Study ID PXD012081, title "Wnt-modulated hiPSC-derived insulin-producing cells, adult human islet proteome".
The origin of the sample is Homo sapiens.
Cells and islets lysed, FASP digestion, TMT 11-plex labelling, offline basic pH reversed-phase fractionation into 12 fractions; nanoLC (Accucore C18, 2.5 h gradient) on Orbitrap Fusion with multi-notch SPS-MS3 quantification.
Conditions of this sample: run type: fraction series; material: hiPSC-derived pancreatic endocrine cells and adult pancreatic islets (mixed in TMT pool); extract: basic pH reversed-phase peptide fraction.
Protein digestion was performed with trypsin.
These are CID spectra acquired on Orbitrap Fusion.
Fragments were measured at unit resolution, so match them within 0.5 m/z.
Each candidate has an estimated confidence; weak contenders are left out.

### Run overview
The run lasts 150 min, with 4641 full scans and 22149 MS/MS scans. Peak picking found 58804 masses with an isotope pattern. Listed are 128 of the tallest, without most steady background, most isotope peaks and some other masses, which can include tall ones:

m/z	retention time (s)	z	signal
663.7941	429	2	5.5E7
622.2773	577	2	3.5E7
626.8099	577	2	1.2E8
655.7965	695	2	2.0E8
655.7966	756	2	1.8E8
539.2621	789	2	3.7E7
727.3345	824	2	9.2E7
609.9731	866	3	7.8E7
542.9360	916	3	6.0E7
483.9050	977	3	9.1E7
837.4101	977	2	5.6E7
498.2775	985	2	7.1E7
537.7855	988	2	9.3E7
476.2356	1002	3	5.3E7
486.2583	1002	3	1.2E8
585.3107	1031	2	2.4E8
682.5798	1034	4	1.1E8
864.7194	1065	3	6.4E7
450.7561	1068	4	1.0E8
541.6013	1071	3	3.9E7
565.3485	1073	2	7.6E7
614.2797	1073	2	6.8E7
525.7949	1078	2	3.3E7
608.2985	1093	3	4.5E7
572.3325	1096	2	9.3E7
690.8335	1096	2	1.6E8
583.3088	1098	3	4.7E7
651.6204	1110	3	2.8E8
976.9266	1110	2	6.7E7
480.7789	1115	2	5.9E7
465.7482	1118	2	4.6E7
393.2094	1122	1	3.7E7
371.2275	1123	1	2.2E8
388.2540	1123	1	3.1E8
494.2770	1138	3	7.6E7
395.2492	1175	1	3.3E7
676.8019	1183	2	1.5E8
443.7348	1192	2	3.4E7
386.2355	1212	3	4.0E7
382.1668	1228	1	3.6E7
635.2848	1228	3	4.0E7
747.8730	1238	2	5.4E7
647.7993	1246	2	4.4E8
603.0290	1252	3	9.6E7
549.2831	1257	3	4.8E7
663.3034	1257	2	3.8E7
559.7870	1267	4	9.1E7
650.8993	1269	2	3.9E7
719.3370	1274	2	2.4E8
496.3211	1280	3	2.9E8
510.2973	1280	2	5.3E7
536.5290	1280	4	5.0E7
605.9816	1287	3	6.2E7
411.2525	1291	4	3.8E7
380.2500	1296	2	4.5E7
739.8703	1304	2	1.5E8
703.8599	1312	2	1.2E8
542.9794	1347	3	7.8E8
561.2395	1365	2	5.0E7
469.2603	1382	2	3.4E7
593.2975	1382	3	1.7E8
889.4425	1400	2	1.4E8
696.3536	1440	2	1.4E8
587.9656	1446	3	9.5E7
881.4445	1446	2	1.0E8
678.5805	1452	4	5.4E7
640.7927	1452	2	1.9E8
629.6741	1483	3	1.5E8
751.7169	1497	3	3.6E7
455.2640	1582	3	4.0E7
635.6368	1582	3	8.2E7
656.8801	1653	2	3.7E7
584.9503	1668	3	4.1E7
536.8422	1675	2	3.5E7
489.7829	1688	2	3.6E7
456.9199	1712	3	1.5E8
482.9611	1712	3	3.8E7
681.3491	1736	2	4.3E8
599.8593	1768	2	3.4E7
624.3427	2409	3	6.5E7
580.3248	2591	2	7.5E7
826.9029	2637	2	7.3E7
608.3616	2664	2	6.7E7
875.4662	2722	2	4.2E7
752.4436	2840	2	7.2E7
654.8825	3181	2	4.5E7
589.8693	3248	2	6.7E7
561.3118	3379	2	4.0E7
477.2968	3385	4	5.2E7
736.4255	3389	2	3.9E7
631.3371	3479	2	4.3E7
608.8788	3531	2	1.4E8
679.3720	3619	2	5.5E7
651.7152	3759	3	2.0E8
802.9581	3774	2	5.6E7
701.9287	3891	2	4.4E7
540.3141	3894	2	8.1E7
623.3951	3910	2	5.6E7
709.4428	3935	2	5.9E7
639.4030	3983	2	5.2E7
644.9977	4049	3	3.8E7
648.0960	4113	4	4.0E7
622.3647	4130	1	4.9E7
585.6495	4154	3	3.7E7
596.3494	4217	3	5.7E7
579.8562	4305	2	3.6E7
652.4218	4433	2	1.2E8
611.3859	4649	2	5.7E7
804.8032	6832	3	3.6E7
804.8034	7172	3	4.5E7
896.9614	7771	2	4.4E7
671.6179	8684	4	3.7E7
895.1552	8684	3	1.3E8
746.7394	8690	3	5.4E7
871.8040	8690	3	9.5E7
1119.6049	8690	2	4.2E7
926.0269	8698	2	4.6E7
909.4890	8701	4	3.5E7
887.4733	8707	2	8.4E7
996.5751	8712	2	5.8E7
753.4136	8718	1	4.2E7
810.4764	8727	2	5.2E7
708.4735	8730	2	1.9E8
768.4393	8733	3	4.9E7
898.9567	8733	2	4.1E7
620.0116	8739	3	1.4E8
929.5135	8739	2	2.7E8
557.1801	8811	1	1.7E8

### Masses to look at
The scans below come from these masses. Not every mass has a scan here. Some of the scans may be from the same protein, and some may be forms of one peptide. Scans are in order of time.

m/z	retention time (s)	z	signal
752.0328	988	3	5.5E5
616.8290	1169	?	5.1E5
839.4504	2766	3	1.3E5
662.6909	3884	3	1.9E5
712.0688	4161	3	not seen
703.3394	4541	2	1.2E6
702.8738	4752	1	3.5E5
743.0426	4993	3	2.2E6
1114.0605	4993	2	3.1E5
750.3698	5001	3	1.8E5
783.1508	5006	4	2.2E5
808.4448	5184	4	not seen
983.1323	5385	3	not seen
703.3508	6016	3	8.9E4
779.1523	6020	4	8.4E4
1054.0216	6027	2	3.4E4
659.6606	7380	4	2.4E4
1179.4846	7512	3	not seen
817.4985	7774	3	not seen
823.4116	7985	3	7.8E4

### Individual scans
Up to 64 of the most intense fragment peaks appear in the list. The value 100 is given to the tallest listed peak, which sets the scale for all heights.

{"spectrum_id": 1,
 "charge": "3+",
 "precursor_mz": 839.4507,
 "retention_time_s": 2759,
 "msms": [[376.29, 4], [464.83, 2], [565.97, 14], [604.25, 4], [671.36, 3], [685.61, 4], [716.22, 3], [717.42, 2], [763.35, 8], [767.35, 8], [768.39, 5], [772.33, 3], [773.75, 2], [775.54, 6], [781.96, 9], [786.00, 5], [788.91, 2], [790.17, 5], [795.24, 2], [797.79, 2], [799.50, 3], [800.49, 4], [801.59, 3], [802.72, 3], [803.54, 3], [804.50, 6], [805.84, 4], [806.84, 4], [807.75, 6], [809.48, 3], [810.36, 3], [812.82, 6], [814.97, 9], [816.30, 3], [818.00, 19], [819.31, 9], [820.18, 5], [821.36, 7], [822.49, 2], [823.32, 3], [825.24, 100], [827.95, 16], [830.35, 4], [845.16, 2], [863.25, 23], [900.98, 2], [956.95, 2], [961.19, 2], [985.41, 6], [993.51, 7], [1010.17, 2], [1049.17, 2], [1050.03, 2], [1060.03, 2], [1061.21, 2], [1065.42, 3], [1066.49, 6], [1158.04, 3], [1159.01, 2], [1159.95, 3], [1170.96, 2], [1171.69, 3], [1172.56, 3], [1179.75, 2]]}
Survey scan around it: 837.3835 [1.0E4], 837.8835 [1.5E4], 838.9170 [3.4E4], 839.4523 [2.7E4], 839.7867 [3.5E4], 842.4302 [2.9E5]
Interpreted peaks: none made
Proposed sequence: unknown

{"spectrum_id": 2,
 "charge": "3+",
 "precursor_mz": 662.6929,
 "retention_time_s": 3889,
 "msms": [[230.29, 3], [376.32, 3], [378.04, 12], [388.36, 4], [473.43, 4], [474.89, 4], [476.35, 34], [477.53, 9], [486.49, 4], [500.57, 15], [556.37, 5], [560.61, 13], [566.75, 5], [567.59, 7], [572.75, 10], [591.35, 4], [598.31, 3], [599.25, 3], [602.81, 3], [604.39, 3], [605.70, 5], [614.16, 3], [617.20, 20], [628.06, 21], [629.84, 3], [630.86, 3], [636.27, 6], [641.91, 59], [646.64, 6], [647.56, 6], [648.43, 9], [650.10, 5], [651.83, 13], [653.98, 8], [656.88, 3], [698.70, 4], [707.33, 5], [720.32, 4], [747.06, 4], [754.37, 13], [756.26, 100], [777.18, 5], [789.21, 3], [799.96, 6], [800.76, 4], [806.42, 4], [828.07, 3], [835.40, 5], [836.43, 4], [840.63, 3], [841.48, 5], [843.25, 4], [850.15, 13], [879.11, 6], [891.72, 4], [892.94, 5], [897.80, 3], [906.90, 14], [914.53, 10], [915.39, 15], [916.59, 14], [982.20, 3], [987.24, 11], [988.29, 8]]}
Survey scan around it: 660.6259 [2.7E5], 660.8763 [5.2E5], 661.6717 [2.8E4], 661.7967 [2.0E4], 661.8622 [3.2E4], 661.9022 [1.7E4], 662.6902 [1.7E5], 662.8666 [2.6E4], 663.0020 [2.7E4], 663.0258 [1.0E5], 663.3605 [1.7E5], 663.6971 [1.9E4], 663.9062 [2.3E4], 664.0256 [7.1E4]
Interpreted peaks: 388.36 = b2, 476.35 = y4, 477.53 = y4 isotope, 500.57 = b8++, 556.37 = b4, 572.75 = y9++, 591.35 = y5, 628.06 = y10-H2O++, 756.26 = b12++, 799.96 = y14++, 806.42 = b13++, 835.40 = y15++, 850.15 = b14++, 906.90 = b15++
Proposed sequence: (+229.16)-SAPAASERPLWDTSLR
Estimated probability: 0.99

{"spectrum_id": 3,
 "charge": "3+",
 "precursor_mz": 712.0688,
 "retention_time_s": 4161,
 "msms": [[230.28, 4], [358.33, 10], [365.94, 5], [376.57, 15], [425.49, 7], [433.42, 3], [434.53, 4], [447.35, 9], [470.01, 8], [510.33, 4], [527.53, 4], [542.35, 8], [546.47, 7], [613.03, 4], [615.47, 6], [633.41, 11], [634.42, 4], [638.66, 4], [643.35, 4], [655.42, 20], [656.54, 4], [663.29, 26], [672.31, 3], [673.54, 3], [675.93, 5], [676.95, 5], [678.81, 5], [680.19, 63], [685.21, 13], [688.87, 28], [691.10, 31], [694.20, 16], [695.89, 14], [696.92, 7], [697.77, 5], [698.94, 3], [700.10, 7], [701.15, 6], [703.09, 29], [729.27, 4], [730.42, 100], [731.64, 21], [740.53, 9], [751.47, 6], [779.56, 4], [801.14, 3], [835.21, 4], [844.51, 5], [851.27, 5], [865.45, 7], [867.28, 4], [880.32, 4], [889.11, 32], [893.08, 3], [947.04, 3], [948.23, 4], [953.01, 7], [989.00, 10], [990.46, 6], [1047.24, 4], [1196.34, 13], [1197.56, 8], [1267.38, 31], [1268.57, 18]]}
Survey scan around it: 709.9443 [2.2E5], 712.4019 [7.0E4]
Interpreted peaks: 358.33 = b1 or y1-H2O, 365.94 = y5++, 376.57 = y1 or b5++, 447.35 = y2, 470.01 = y7++, 527.53 = y8++, 542.35 = b3, 546.47 = y3, 615.47 = y4-H2O, 633.41 = y4, 655.42 = b4, 656.54 = b4 isotope, 703.09 = b11++, 730.42 = y5, 740.53 = y12++, 751.47 = b12++, 844.51 = b14++, 865.45 = b6, 889.11 = y15++
Proposed sequence: (+229.16)-QPSLPLSEDAHPSVAK(+229.16)
Estimated probability: 0.99

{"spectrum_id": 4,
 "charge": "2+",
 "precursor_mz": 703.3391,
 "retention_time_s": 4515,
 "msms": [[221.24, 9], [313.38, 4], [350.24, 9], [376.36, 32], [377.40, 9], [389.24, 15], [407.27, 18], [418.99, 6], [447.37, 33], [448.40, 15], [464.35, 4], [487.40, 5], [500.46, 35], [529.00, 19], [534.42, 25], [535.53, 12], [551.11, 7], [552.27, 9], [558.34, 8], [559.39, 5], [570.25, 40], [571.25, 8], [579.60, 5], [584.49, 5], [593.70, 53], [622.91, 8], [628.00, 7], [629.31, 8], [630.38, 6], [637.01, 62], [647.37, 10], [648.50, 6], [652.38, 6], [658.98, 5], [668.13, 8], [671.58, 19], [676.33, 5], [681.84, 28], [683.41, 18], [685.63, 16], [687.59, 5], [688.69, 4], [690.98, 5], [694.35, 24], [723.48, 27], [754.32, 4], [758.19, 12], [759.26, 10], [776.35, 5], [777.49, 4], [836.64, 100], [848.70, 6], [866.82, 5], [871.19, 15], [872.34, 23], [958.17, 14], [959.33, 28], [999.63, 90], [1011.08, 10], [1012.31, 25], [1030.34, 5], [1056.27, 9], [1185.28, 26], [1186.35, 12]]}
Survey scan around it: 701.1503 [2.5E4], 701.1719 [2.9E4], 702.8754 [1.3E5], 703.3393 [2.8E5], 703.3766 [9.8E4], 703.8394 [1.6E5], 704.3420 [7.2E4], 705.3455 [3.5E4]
Interpreted peaks: 221.24 = y2, 350.24 = y3, 389.24 = y4-H2O, 407.27 = y4, 464.35 = b2, 552.27 = y5-H2O, 570.25 = y5, 571.25 = y5 isotope, 652.38 = b4, 683.41 = y6, 694.35 = precursor-H2O++, 723.48 = b5, 754.32 = y7, 836.64 = b6, 999.63 = b7
Proposed sequence: (+229.16)-SFSTALYGESD
Estimated probability: 0.99

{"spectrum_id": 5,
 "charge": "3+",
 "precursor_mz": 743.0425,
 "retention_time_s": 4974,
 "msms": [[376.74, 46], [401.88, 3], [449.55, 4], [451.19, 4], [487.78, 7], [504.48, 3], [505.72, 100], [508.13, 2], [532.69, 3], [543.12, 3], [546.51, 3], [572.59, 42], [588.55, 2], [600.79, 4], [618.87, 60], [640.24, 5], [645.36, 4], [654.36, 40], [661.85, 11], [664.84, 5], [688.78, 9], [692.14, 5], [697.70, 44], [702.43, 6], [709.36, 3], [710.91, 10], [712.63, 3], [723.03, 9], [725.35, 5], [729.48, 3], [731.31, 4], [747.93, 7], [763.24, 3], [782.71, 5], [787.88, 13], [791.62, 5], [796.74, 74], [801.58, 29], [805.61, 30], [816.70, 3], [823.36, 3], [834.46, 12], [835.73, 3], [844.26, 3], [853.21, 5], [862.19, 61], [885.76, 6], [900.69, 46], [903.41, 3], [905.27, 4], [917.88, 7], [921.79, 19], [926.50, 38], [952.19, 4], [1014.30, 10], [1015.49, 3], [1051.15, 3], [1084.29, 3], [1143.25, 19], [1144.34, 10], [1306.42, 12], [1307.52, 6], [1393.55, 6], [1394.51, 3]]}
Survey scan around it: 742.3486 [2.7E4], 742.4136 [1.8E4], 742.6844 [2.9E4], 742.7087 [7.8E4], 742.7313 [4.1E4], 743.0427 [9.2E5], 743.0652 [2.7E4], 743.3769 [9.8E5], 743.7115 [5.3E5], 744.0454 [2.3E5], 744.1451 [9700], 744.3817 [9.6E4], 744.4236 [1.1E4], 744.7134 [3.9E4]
Interpreted peaks: 376.74 = y1, 505.72 = y2, 508.13 = b7++, 543.12 = y7++, 572.59 = b8++, 588.55 = b3, 618.87 = y3, 688.78 = b10-H2O++, 697.70 = b10++, 702.43 = b4, 796.74 = b12-H2O++, 801.58 = b5, 805.61 = b12++, 816.70 = y5-H2O, 834.46 = y5, 862.19 = b13++, 900.69 = b6, 921.79 = y6, 926.50 = b14++
Proposed sequence: (+229.16)-DNENVVNEYSSELEK(+229.16)
Estimated probability: 0.99

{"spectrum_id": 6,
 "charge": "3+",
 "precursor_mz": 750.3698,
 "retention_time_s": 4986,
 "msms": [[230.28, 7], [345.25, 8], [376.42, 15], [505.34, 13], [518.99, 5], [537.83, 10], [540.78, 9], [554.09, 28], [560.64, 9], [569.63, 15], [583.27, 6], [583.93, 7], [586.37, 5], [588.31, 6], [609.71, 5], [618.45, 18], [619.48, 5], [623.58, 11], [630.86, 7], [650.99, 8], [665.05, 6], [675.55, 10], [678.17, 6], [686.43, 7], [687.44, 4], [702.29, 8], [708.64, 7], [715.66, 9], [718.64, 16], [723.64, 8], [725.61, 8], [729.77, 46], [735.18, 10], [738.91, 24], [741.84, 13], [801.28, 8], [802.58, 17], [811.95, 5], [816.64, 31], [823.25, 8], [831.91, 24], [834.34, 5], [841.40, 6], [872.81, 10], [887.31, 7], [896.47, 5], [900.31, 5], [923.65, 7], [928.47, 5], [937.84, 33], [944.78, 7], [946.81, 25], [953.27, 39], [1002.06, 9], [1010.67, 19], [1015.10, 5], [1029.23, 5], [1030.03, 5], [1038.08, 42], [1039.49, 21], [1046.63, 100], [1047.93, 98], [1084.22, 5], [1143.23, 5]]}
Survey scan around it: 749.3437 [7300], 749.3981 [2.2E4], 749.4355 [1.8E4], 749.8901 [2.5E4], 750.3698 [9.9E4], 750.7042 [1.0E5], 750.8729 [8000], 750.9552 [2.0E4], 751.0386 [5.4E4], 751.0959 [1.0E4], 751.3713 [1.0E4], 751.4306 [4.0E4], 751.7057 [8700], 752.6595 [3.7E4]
Compared with scan 5, the neutral mass is about 21.98 Da heavier. Shared peaks include that scan's b3, b4, b5, b6, y1 and y2. Shifted by that mass, divided by the ion's charge: scan 5's b8++ to 583.27, b12++ to 816.64, b13++ to 872.81, b14++ to 937.84.
Interpreted peaks: 345.25 = b1, 376.42 = y1, 505.34 = y2, 583.27 = b8++, 588.31 = b3, 618.45 = y3 or y8++, 665.05 = b9++, 675.55 = y9++, 702.29 = b4, 801.28 = b5, 816.64 = b12++, 831.91 = y12++, 872.81 = b13++, 900.31 = b6, 928.47 = b14-H2O++, 937.84 = b14++, 953.27 = y14++
Proposed sequence: (+229.16)-DNENVVNEYSSELEK(+229.16) + a sodium ion in place of a proton (+21.982 Da) (site open)
Estimated probability: 0.90

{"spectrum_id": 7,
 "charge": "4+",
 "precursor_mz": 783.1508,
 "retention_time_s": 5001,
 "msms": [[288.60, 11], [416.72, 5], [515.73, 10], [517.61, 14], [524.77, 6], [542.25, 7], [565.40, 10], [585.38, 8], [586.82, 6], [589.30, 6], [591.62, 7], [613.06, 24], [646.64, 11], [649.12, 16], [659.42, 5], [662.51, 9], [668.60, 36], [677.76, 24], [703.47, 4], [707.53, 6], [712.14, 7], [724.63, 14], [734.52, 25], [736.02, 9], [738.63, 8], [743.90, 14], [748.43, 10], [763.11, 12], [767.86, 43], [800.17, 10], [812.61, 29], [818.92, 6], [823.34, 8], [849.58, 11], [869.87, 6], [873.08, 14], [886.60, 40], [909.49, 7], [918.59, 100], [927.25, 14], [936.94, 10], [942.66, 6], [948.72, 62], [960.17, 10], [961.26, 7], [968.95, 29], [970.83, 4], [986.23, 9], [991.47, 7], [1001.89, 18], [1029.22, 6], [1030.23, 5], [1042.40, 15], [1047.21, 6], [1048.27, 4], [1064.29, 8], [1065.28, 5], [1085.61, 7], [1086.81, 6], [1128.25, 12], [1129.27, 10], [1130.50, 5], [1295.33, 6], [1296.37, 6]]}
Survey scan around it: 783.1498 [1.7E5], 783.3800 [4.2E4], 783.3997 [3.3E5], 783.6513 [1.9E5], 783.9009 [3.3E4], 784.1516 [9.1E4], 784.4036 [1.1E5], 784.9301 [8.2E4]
Interpreted peaks: 288.60 = y2, 517.61 = b3, 585.38 = y5, 677.76 = b4, 734.52 = b5, 743.90 = y11++, 823.34 = b13++, 849.58 = b19+++, 869.87 = y13++, 873.08 = b20+++, 918.59 = y8, 942.66 = b7-H2O, 968.95 = y15++, 986.23 = b23+++, 1001.89 = b14++, 1042.40 = y16++, 1085.61 = y17++
Proposed sequence: (+229.16)-STVC(+57.02)GPESFTPDHK(+229.16)PLM(+15.99)GEAPELR
Estimated probability: 0.99

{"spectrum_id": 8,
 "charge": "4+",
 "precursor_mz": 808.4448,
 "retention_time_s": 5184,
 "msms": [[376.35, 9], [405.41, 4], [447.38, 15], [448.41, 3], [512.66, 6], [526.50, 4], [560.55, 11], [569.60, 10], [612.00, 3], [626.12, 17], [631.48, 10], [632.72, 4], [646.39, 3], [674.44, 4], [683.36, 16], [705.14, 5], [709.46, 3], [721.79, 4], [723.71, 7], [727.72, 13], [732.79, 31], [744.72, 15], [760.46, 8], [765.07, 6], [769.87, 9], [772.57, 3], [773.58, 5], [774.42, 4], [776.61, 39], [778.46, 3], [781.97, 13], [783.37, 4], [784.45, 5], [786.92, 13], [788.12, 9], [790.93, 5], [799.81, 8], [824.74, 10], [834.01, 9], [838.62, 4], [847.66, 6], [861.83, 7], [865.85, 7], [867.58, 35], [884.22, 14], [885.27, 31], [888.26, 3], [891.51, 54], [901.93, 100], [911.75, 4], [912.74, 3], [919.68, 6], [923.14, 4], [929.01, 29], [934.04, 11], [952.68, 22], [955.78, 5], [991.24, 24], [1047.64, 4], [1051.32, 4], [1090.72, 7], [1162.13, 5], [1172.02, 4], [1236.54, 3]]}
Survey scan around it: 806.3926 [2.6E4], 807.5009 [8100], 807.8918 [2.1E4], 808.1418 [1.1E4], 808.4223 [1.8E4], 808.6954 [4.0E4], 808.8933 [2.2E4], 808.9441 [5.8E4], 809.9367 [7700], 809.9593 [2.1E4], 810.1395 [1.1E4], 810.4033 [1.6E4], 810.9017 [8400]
Interpreted peaks: 376.35 = y1, 405.41 = b5++, 447.38 = y2, 448.41 = y2 isotope, 526.50 = y7++, 560.55 = y3, 569.60 = b8++, 626.12 = b9++, 631.48 = y4, 646.39 = b4, 727.72 = b15+++, 732.79 = b11++, 760.46 = y5, 781.97 = b16+++, 824.74 = b17+++, 834.01 = y10++, 847.66 = b13++, 867.58 = b18+++, 891.51 = b19+++, 929.01 = b20+++, 934.04 = y12++, 952.68 = b21+++, 991.24 = y13++, 1047.64 = y14++, 1090.72 = b15++, 1162.13 = y16++
Proposed sequence: (+229.16)-HHAAYVN(+0.98)NLNVTEEK(+229.16)YQEALAK(+229.16)
Estimated probability: 0.65
Not ruled out: (+229.16)-HHAAYVNN(+0.98)LNVTEEK(+229.16)YQEALAK(+229.16) (0.30)

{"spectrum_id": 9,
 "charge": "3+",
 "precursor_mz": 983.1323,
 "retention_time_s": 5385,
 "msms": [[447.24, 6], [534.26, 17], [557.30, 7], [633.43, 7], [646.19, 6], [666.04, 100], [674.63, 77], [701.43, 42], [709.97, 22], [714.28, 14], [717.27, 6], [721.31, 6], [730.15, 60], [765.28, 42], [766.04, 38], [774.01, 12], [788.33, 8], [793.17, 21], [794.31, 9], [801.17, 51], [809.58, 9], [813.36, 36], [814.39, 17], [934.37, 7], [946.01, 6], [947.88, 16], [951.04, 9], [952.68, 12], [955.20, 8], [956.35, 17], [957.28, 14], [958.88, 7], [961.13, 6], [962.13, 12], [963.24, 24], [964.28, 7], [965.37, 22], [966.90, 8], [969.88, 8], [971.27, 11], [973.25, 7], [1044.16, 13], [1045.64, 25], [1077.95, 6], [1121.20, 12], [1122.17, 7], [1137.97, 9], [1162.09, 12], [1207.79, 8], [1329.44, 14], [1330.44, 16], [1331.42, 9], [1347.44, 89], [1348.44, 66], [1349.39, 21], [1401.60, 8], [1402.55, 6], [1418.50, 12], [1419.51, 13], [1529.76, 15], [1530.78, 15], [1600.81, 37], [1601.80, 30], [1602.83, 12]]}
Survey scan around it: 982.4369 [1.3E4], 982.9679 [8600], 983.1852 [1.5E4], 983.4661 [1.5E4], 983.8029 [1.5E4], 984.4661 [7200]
Interpreted peaks: 447.24 = b2, 534.26 = y4, 633.43 = y5, 674.63 = y12++, 701.43 = b12++ or y13-NH3++, 709.97 = y13++, 714.28 = b5, 730.15 = b13++, 765.28 = b14++, 774.01 = y15++, 793.17 = y6, 794.31 = y6 isotope, 801.17 = b15++, 809.58 = y16++, 813.36 = b6, 814.39 = b6 isotope, 952.68 = y19++, 963.24 = y8, 964.28 = y8 isotope, 973.25 = b7, 1077.95 = b21++, 1121.20 = y10, 1122.17 = y10 isotope, 1207.79 = b23++, 1329.44 = y12-H2O, 1330.44 = b11 or y12-NH3, 1347.44 = y12, 1348.44 = y12 isotope, 1401.60 = b12, 1402.55 = b12 isotope, 1418.50 = y13, 1419.51 = y13 isotope, 1529.76 = b14, 1530.78 = b14 isotope, 1600.81 = b15, 1601.80 = b15 isotope
Proposed sequence: (+229.16)-C(+57.02)GPGLVC(+57.02)ASQAAGAAPEGTGLC(+57.02)VC(+57.02)AQR
Estimated probability: 0.99

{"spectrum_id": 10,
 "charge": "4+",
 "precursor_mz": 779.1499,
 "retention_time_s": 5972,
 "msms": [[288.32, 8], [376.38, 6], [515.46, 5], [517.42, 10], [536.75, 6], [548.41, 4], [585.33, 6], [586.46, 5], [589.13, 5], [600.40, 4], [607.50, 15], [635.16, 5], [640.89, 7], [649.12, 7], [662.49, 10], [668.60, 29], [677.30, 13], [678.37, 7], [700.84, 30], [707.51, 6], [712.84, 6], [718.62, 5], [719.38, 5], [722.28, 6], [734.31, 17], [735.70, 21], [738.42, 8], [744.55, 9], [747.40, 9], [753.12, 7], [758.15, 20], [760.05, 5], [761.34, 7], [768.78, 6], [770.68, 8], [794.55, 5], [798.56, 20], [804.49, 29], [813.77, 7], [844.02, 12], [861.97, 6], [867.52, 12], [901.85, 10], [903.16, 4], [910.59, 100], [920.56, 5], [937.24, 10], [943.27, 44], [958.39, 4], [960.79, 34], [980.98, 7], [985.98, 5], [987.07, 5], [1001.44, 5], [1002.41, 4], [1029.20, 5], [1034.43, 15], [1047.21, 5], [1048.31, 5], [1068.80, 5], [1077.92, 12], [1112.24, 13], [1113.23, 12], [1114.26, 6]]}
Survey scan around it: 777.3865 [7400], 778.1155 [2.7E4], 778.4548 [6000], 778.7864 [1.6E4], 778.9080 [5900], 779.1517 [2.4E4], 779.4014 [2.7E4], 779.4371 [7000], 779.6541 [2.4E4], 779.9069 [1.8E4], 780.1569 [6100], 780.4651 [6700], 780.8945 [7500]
Compared with scan 7, the neutral mass is about 16.00 Da lighter. The peaks in common include that scan's b3, b4, b5, b14++, y2 and y5. Shifted by that mass, divided by the ion's charge: that scan's b19+++ to 844.02, b20+++ to 867.52, y11++ to 735.70, y15++ to 960.79, y16++ to 1034.43.
Interpreted peaks: 288.32 = y2, 517.42 = b3, 585.33 = y5, 677.30 = b4, 678.37 = b4 isotope, 700.84 = b15+++, 734.31 = b5, 735.70 = y11++, 844.02 = b19+++, 867.52 = b20+++, 943.27 = b22+++, 960.79 = y15++, 1001.44 = b14++, 1034.43 = y16++, 1077.92 = y17++
Proposed sequence: (+229.16)-STVC(+57.02)GPESFTPDHK(+229.16)PLMGEAPELR
Estimated probability: 0.99

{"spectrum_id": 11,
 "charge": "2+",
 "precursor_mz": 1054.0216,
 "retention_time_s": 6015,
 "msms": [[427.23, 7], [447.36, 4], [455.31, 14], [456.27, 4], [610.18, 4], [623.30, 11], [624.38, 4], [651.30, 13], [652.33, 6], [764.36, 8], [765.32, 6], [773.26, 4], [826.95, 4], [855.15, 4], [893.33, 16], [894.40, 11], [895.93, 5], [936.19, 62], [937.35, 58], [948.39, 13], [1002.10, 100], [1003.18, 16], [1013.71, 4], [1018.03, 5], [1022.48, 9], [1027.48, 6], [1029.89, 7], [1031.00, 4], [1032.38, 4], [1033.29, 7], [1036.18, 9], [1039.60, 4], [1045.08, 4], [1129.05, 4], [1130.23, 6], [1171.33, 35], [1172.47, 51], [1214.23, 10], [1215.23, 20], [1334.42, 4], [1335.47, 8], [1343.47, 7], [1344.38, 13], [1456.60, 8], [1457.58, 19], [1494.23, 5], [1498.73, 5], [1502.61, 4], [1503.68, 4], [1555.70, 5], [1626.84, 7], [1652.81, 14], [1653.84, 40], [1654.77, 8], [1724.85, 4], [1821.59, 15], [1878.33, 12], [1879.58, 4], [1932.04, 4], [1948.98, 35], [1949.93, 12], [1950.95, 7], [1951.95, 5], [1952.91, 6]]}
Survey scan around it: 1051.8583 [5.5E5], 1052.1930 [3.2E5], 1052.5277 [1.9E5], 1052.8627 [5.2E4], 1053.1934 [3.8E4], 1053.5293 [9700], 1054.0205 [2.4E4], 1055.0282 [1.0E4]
Interpreted peaks: 427.23 = a3, 455.31 = b3, 456.27 = b3 isotope, 610.18 = y6, 623.30 = a5, 651.30 = b5, 652.33 = b5 isotope, 764.36 = b6, 773.26 = y7, 826.95 = y14++, 893.33 = b7, 894.40 = b7 isotope, 936.19 = y8, 1033.29 = y9-H2O, 1045.08 = precursor-H2O++, 1171.33 = b9, 1214.23 = y10, 1334.42 = b10, 1343.47 = y11, 1456.60 = y12, 1555.70 = y13, 1652.81 = y14
Proposed sequence: (+229.16)-GPAPVLEYDYYGAYGSR
Estimated probability: 0.99

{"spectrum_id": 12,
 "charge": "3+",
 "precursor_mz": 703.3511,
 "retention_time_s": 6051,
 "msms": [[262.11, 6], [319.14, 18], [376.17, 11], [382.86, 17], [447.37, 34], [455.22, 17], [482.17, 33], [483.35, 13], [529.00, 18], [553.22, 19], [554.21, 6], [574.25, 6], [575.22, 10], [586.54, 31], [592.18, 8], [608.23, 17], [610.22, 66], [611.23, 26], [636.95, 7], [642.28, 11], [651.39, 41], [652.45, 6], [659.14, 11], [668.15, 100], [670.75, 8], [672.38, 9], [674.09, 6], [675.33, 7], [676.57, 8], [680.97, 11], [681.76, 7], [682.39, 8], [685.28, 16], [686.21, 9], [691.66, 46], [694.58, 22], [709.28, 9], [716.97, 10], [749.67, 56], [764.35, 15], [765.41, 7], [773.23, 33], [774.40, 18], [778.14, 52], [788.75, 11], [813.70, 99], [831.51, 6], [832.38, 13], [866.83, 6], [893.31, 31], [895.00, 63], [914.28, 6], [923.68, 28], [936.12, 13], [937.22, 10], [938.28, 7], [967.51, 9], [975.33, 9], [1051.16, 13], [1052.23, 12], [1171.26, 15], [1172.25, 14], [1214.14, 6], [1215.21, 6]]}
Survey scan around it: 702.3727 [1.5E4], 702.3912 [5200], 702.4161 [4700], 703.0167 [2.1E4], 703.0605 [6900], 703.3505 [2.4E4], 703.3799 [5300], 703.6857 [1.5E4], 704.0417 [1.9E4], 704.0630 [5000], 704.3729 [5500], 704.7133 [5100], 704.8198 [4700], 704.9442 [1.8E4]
Interpreted peaks: 262.11 = y2, 319.14 = y3, 382.86 = b6++, 447.37 = b7++, 455.22 = b3, 482.17 = y4, 483.35 = y4 isotope, 529.00 = b8++, 553.22 = y5, 554.21 = y5 isotope, 586.54 = b9++, 592.18 = y6-H2O, 608.23 = y10++, 610.22 = y6, 611.23 = y6 isotope, 651.39 = b5, 652.45 = b5 isotope, 668.15 = b10++, 672.38 = y11++, 749.67 = b11++, 764.35 = b6, 765.41 = b6 isotope, 773.23 = y7, 774.40 = y7 isotope, 778.14 = b12++ or y13++, 813.70 = b13++, 895.00 = b14++, 923.68 = b15++
Proposed sequence: (+229.16)-GPAPVLEYDYYGAYGSR with an M+1 precursor
Estimated probability: 0.99

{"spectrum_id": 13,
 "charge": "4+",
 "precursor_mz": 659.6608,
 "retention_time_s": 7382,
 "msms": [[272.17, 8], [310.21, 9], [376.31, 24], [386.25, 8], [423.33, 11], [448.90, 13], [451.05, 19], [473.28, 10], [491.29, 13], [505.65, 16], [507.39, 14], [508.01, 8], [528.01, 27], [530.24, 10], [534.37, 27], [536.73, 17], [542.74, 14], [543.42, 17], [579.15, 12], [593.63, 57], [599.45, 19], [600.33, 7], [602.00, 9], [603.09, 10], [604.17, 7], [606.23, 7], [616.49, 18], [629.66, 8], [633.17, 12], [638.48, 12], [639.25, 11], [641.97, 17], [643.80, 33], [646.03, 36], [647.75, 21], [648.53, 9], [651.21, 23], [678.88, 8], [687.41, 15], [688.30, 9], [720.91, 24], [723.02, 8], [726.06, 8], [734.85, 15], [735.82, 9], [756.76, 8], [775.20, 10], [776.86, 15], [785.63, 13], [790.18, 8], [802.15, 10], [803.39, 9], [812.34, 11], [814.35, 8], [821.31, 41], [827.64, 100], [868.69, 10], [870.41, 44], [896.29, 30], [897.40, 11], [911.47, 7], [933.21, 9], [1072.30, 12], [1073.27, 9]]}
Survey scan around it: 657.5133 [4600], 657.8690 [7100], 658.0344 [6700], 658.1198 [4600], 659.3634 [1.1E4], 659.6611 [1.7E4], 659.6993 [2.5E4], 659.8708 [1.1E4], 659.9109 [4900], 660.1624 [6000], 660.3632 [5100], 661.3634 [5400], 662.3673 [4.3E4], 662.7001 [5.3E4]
Interpreted peaks: 376.31 = y1, 451.05 = b4++, 507.39 = b5++, 599.45 = b7++, 720.91 = b9++, 785.63 = b10++, 814.35 = b11++, 868.69 = y11++
Proposed sequence: (+229.16)-EK(+229.16)LALALENEGYIK(+229.16)K(+229.16)
Estimated probability: 0.98

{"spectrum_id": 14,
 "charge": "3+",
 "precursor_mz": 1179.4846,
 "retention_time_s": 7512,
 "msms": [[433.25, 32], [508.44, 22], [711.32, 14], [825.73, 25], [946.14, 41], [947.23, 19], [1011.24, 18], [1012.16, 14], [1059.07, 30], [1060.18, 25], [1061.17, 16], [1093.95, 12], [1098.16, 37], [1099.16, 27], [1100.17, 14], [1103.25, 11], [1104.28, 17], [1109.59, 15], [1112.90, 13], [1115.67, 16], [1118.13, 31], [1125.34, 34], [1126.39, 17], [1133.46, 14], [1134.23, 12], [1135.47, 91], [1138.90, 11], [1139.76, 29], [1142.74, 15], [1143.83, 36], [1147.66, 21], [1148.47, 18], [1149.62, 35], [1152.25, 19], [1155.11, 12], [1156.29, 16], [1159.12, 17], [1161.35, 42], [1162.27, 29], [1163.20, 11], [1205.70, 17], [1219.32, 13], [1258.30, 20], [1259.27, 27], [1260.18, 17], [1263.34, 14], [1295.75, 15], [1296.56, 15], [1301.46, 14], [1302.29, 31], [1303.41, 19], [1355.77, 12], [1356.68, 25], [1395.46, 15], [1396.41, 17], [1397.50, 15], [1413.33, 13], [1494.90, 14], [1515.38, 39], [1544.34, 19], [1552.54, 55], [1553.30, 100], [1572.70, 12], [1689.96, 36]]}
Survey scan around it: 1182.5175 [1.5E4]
Interpreted peaks: 433.25 = y2, 711.32 = y4, 946.14 = b5, 947.23 = b5 isotope, 1011.24 = y7, 1012.16 = y7 isotope, 1059.07 = b6, 1060.18 = b6 isotope, 1098.16 = y8, 1099.16 = y8 isotope, 1138.90 = b15++, 1219.32 = b16++, 1258.30 = y9, 1301.46 = b8, 1355.77 = b19++, 1395.46 = y10, 1396.41 = y10 isotope
Proposed sequence: (+229.16)-YDYC(+57.02)DILEC(+57.02)EEEC(+57.02)MHC(+57.02)SGENYDGK(+229.16) with an M+2 precursor
Estimated probability: 0.75
Not ruled out: (+229.16)-YDYC(+57.02)DILEC(+57.02)EEEC(+57.02)MHC(+57.02)SGEN(+0.98)YDGK(+229.16) with an M+1 precursor (0.15)

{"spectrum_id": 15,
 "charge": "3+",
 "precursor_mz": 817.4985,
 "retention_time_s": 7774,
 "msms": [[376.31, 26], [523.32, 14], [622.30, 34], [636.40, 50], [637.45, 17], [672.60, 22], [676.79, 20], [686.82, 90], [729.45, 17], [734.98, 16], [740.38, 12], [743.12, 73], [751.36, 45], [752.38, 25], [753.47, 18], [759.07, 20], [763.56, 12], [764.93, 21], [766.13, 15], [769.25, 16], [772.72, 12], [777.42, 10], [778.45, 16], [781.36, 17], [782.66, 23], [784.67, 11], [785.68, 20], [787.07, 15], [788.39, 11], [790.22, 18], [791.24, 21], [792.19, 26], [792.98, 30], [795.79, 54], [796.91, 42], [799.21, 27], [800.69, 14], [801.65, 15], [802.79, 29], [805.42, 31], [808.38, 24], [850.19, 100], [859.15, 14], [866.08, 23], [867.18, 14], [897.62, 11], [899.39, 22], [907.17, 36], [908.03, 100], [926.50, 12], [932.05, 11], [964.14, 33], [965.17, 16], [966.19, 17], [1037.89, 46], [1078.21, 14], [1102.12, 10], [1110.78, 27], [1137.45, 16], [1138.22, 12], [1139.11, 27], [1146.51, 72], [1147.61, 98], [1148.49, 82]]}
Interpreted peaks: 376.31 = y1, 523.32 = y2, 636.40 = y3, 637.45 = y3 isotope, 686.82 = b6++, 743.12 = b7++, 751.36 = y4, 752.38 = y4 isotope, 792.98 = b8++, 850.19 = b9++, 908.03 = b10++, 932.05 = y12++, 964.14 = b11++, 1037.89 = b12++, 1110.78 = b4-H2O
Proposed sequence: (+229.16)-K(+229.16)K(+229.16)SPNELVDDLFK(+229.16) with an M+1 precursor
Estimated probability: 0.80
Not ruled out: (+229.16)-K(+229.16)K(+229.16)SPN(+0.98)ELVDDLFK(+229.16) (0.20)

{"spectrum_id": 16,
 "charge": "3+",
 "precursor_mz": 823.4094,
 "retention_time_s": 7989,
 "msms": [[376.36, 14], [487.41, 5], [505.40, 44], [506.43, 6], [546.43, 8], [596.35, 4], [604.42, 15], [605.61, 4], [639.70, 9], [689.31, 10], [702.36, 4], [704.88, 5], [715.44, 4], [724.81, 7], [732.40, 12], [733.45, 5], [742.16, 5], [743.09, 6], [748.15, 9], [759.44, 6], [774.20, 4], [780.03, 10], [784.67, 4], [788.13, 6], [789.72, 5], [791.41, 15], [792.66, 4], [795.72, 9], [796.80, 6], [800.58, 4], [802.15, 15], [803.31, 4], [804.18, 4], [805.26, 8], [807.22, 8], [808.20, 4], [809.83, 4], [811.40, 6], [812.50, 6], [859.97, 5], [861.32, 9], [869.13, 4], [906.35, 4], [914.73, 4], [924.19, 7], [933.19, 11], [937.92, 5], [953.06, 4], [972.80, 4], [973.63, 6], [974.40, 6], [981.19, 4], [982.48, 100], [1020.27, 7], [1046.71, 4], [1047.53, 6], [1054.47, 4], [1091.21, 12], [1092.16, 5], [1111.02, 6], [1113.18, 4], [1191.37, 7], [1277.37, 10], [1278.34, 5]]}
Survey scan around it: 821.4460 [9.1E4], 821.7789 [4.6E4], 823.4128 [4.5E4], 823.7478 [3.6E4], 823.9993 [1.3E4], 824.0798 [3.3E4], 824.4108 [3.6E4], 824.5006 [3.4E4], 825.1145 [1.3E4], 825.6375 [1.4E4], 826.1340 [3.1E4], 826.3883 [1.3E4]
Interpreted peaks: 376.36 = y1, 505.40 = y2, 506.43 = y2 isotope, 596.35 = y8++, 604.42 = y3, 605.61 = y3 isotope, 639.70 = b9++, 689.31 = y9++, 724.81 = y10++, 732.40 = y4, 733.45 = y4 isotope, 748.15 = b11++, 791.41 = b5, 795.72 = b12-H2O++ or b12-NH3++, 861.32 = y5, 906.35 = b6, 933.19 = b14++, 974.40 = y6, 982.48 = b15++, 1020.27 = b7, 1091.21 = b8, 1092.16 = b8 isotope, 1277.37 = b9, 1278.34 = b9 isotope
Proposed sequence: (+229.16)-M(+15.99)VSDIN(+0.98)NAWGC(+57.02)LEQVEK(+229.16)
Estimated probability: 0.65
Not ruled out: (+229.16)-M(+15.99)VSDINN(+0.98)AWGC(+57.02)LEQVEK(+229.16) (0.30)

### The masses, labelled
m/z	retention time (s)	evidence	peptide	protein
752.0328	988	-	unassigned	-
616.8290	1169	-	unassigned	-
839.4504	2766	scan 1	unassigned	-
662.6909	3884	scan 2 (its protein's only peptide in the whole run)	(+229.16)-SAPAASERPLWDTSLR	AP5Z1 (rests on one peptide)
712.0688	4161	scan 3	(+229.16)-QPSLPLSEDAHPSVAK(+229.16)	BAG5
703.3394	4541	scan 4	(+229.16)-SFSTALYGESD	ACTN1 (or a close relative)
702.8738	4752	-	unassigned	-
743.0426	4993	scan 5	(+229.16)-DNENVVNEYSSELEK(+229.16)	FGB
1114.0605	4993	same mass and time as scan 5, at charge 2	(+229.16)-DNENVVNEYSSELEK(+229.16)	FGB
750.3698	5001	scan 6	(+229.16)-DNENVVNEYSSELEK(+229.16) and a sodium ion in place of a proton (+21.982 Da), position not fixed by the fragments	FGB
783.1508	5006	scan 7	(+229.16)-STVC(+57.02)GPESFTPDHK(+229.16)PLM(+15.99)GEAPELR	SARDH
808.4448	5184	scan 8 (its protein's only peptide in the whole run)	(+229.16)-HHAAYVN(+0.98)NLNVTEEK(+229.16)YQEALAK(+229.16) (site uncertain)	SOD2 (rests on one peptide)
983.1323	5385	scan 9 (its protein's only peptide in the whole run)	(+229.16)-C(+57.02)GPGLVC(+57.02)ASQAAGAAPEGTGLC(+57.02)VC(+57.02)AQR	IGFBPL1 (rests on one peptide)
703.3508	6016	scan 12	(+229.16)-GPAPVLEYDYYGAYGSR with an M+1 precursor	SARDH
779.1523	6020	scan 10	(+229.16)-STVC(+57.02)GPESFTPDHK(+229.16)PLMGEAPELR	SARDH
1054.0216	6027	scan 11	(+229.16)-GPAPVLEYDYYGAYGSR	SARDH
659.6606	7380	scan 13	(+229.16)-EK(+229.16)LALALENEGYIK(+229.16)K(+229.16)	PPP4R3A (or a close relative)
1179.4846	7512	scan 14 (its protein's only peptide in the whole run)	(+229.16)-YDYC(+57.02)DILEC(+57.02)EEEC(+57.02)MHC(+57.02)SGENYDGK(+229.16) with an M+2 precursor (uncertain)	PLG (rests on one peptide)
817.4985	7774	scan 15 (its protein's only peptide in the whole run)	(+229.16)-K(+229.16)K(+229.16)SPNELVDDLFK(+229.16) with an M+1 precursor (uncertain)	NSFL1C (rests on one peptide)
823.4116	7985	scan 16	(+229.16)-M(+15.99)VSDIN(+0.98)NAWGC(+57.02)LEQVEK(+229.16) (site uncertain)	ACTN1

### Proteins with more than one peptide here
- Scans 4 and 16: 2 peptides of Alpha-actinin-1 (ACTN1, P12814). These scans cover residues 360-376 and 881-891 of its 892 residues. 1 of the peptides could also come from a close relative.
- Scans 7, 10, 11 and 12: 2 peptides of Sarcosine dehydrogenase, mitochondrial (SARDH, Q9UL12). These scans cover residues 378-401 and 515-531 of its 918 residues.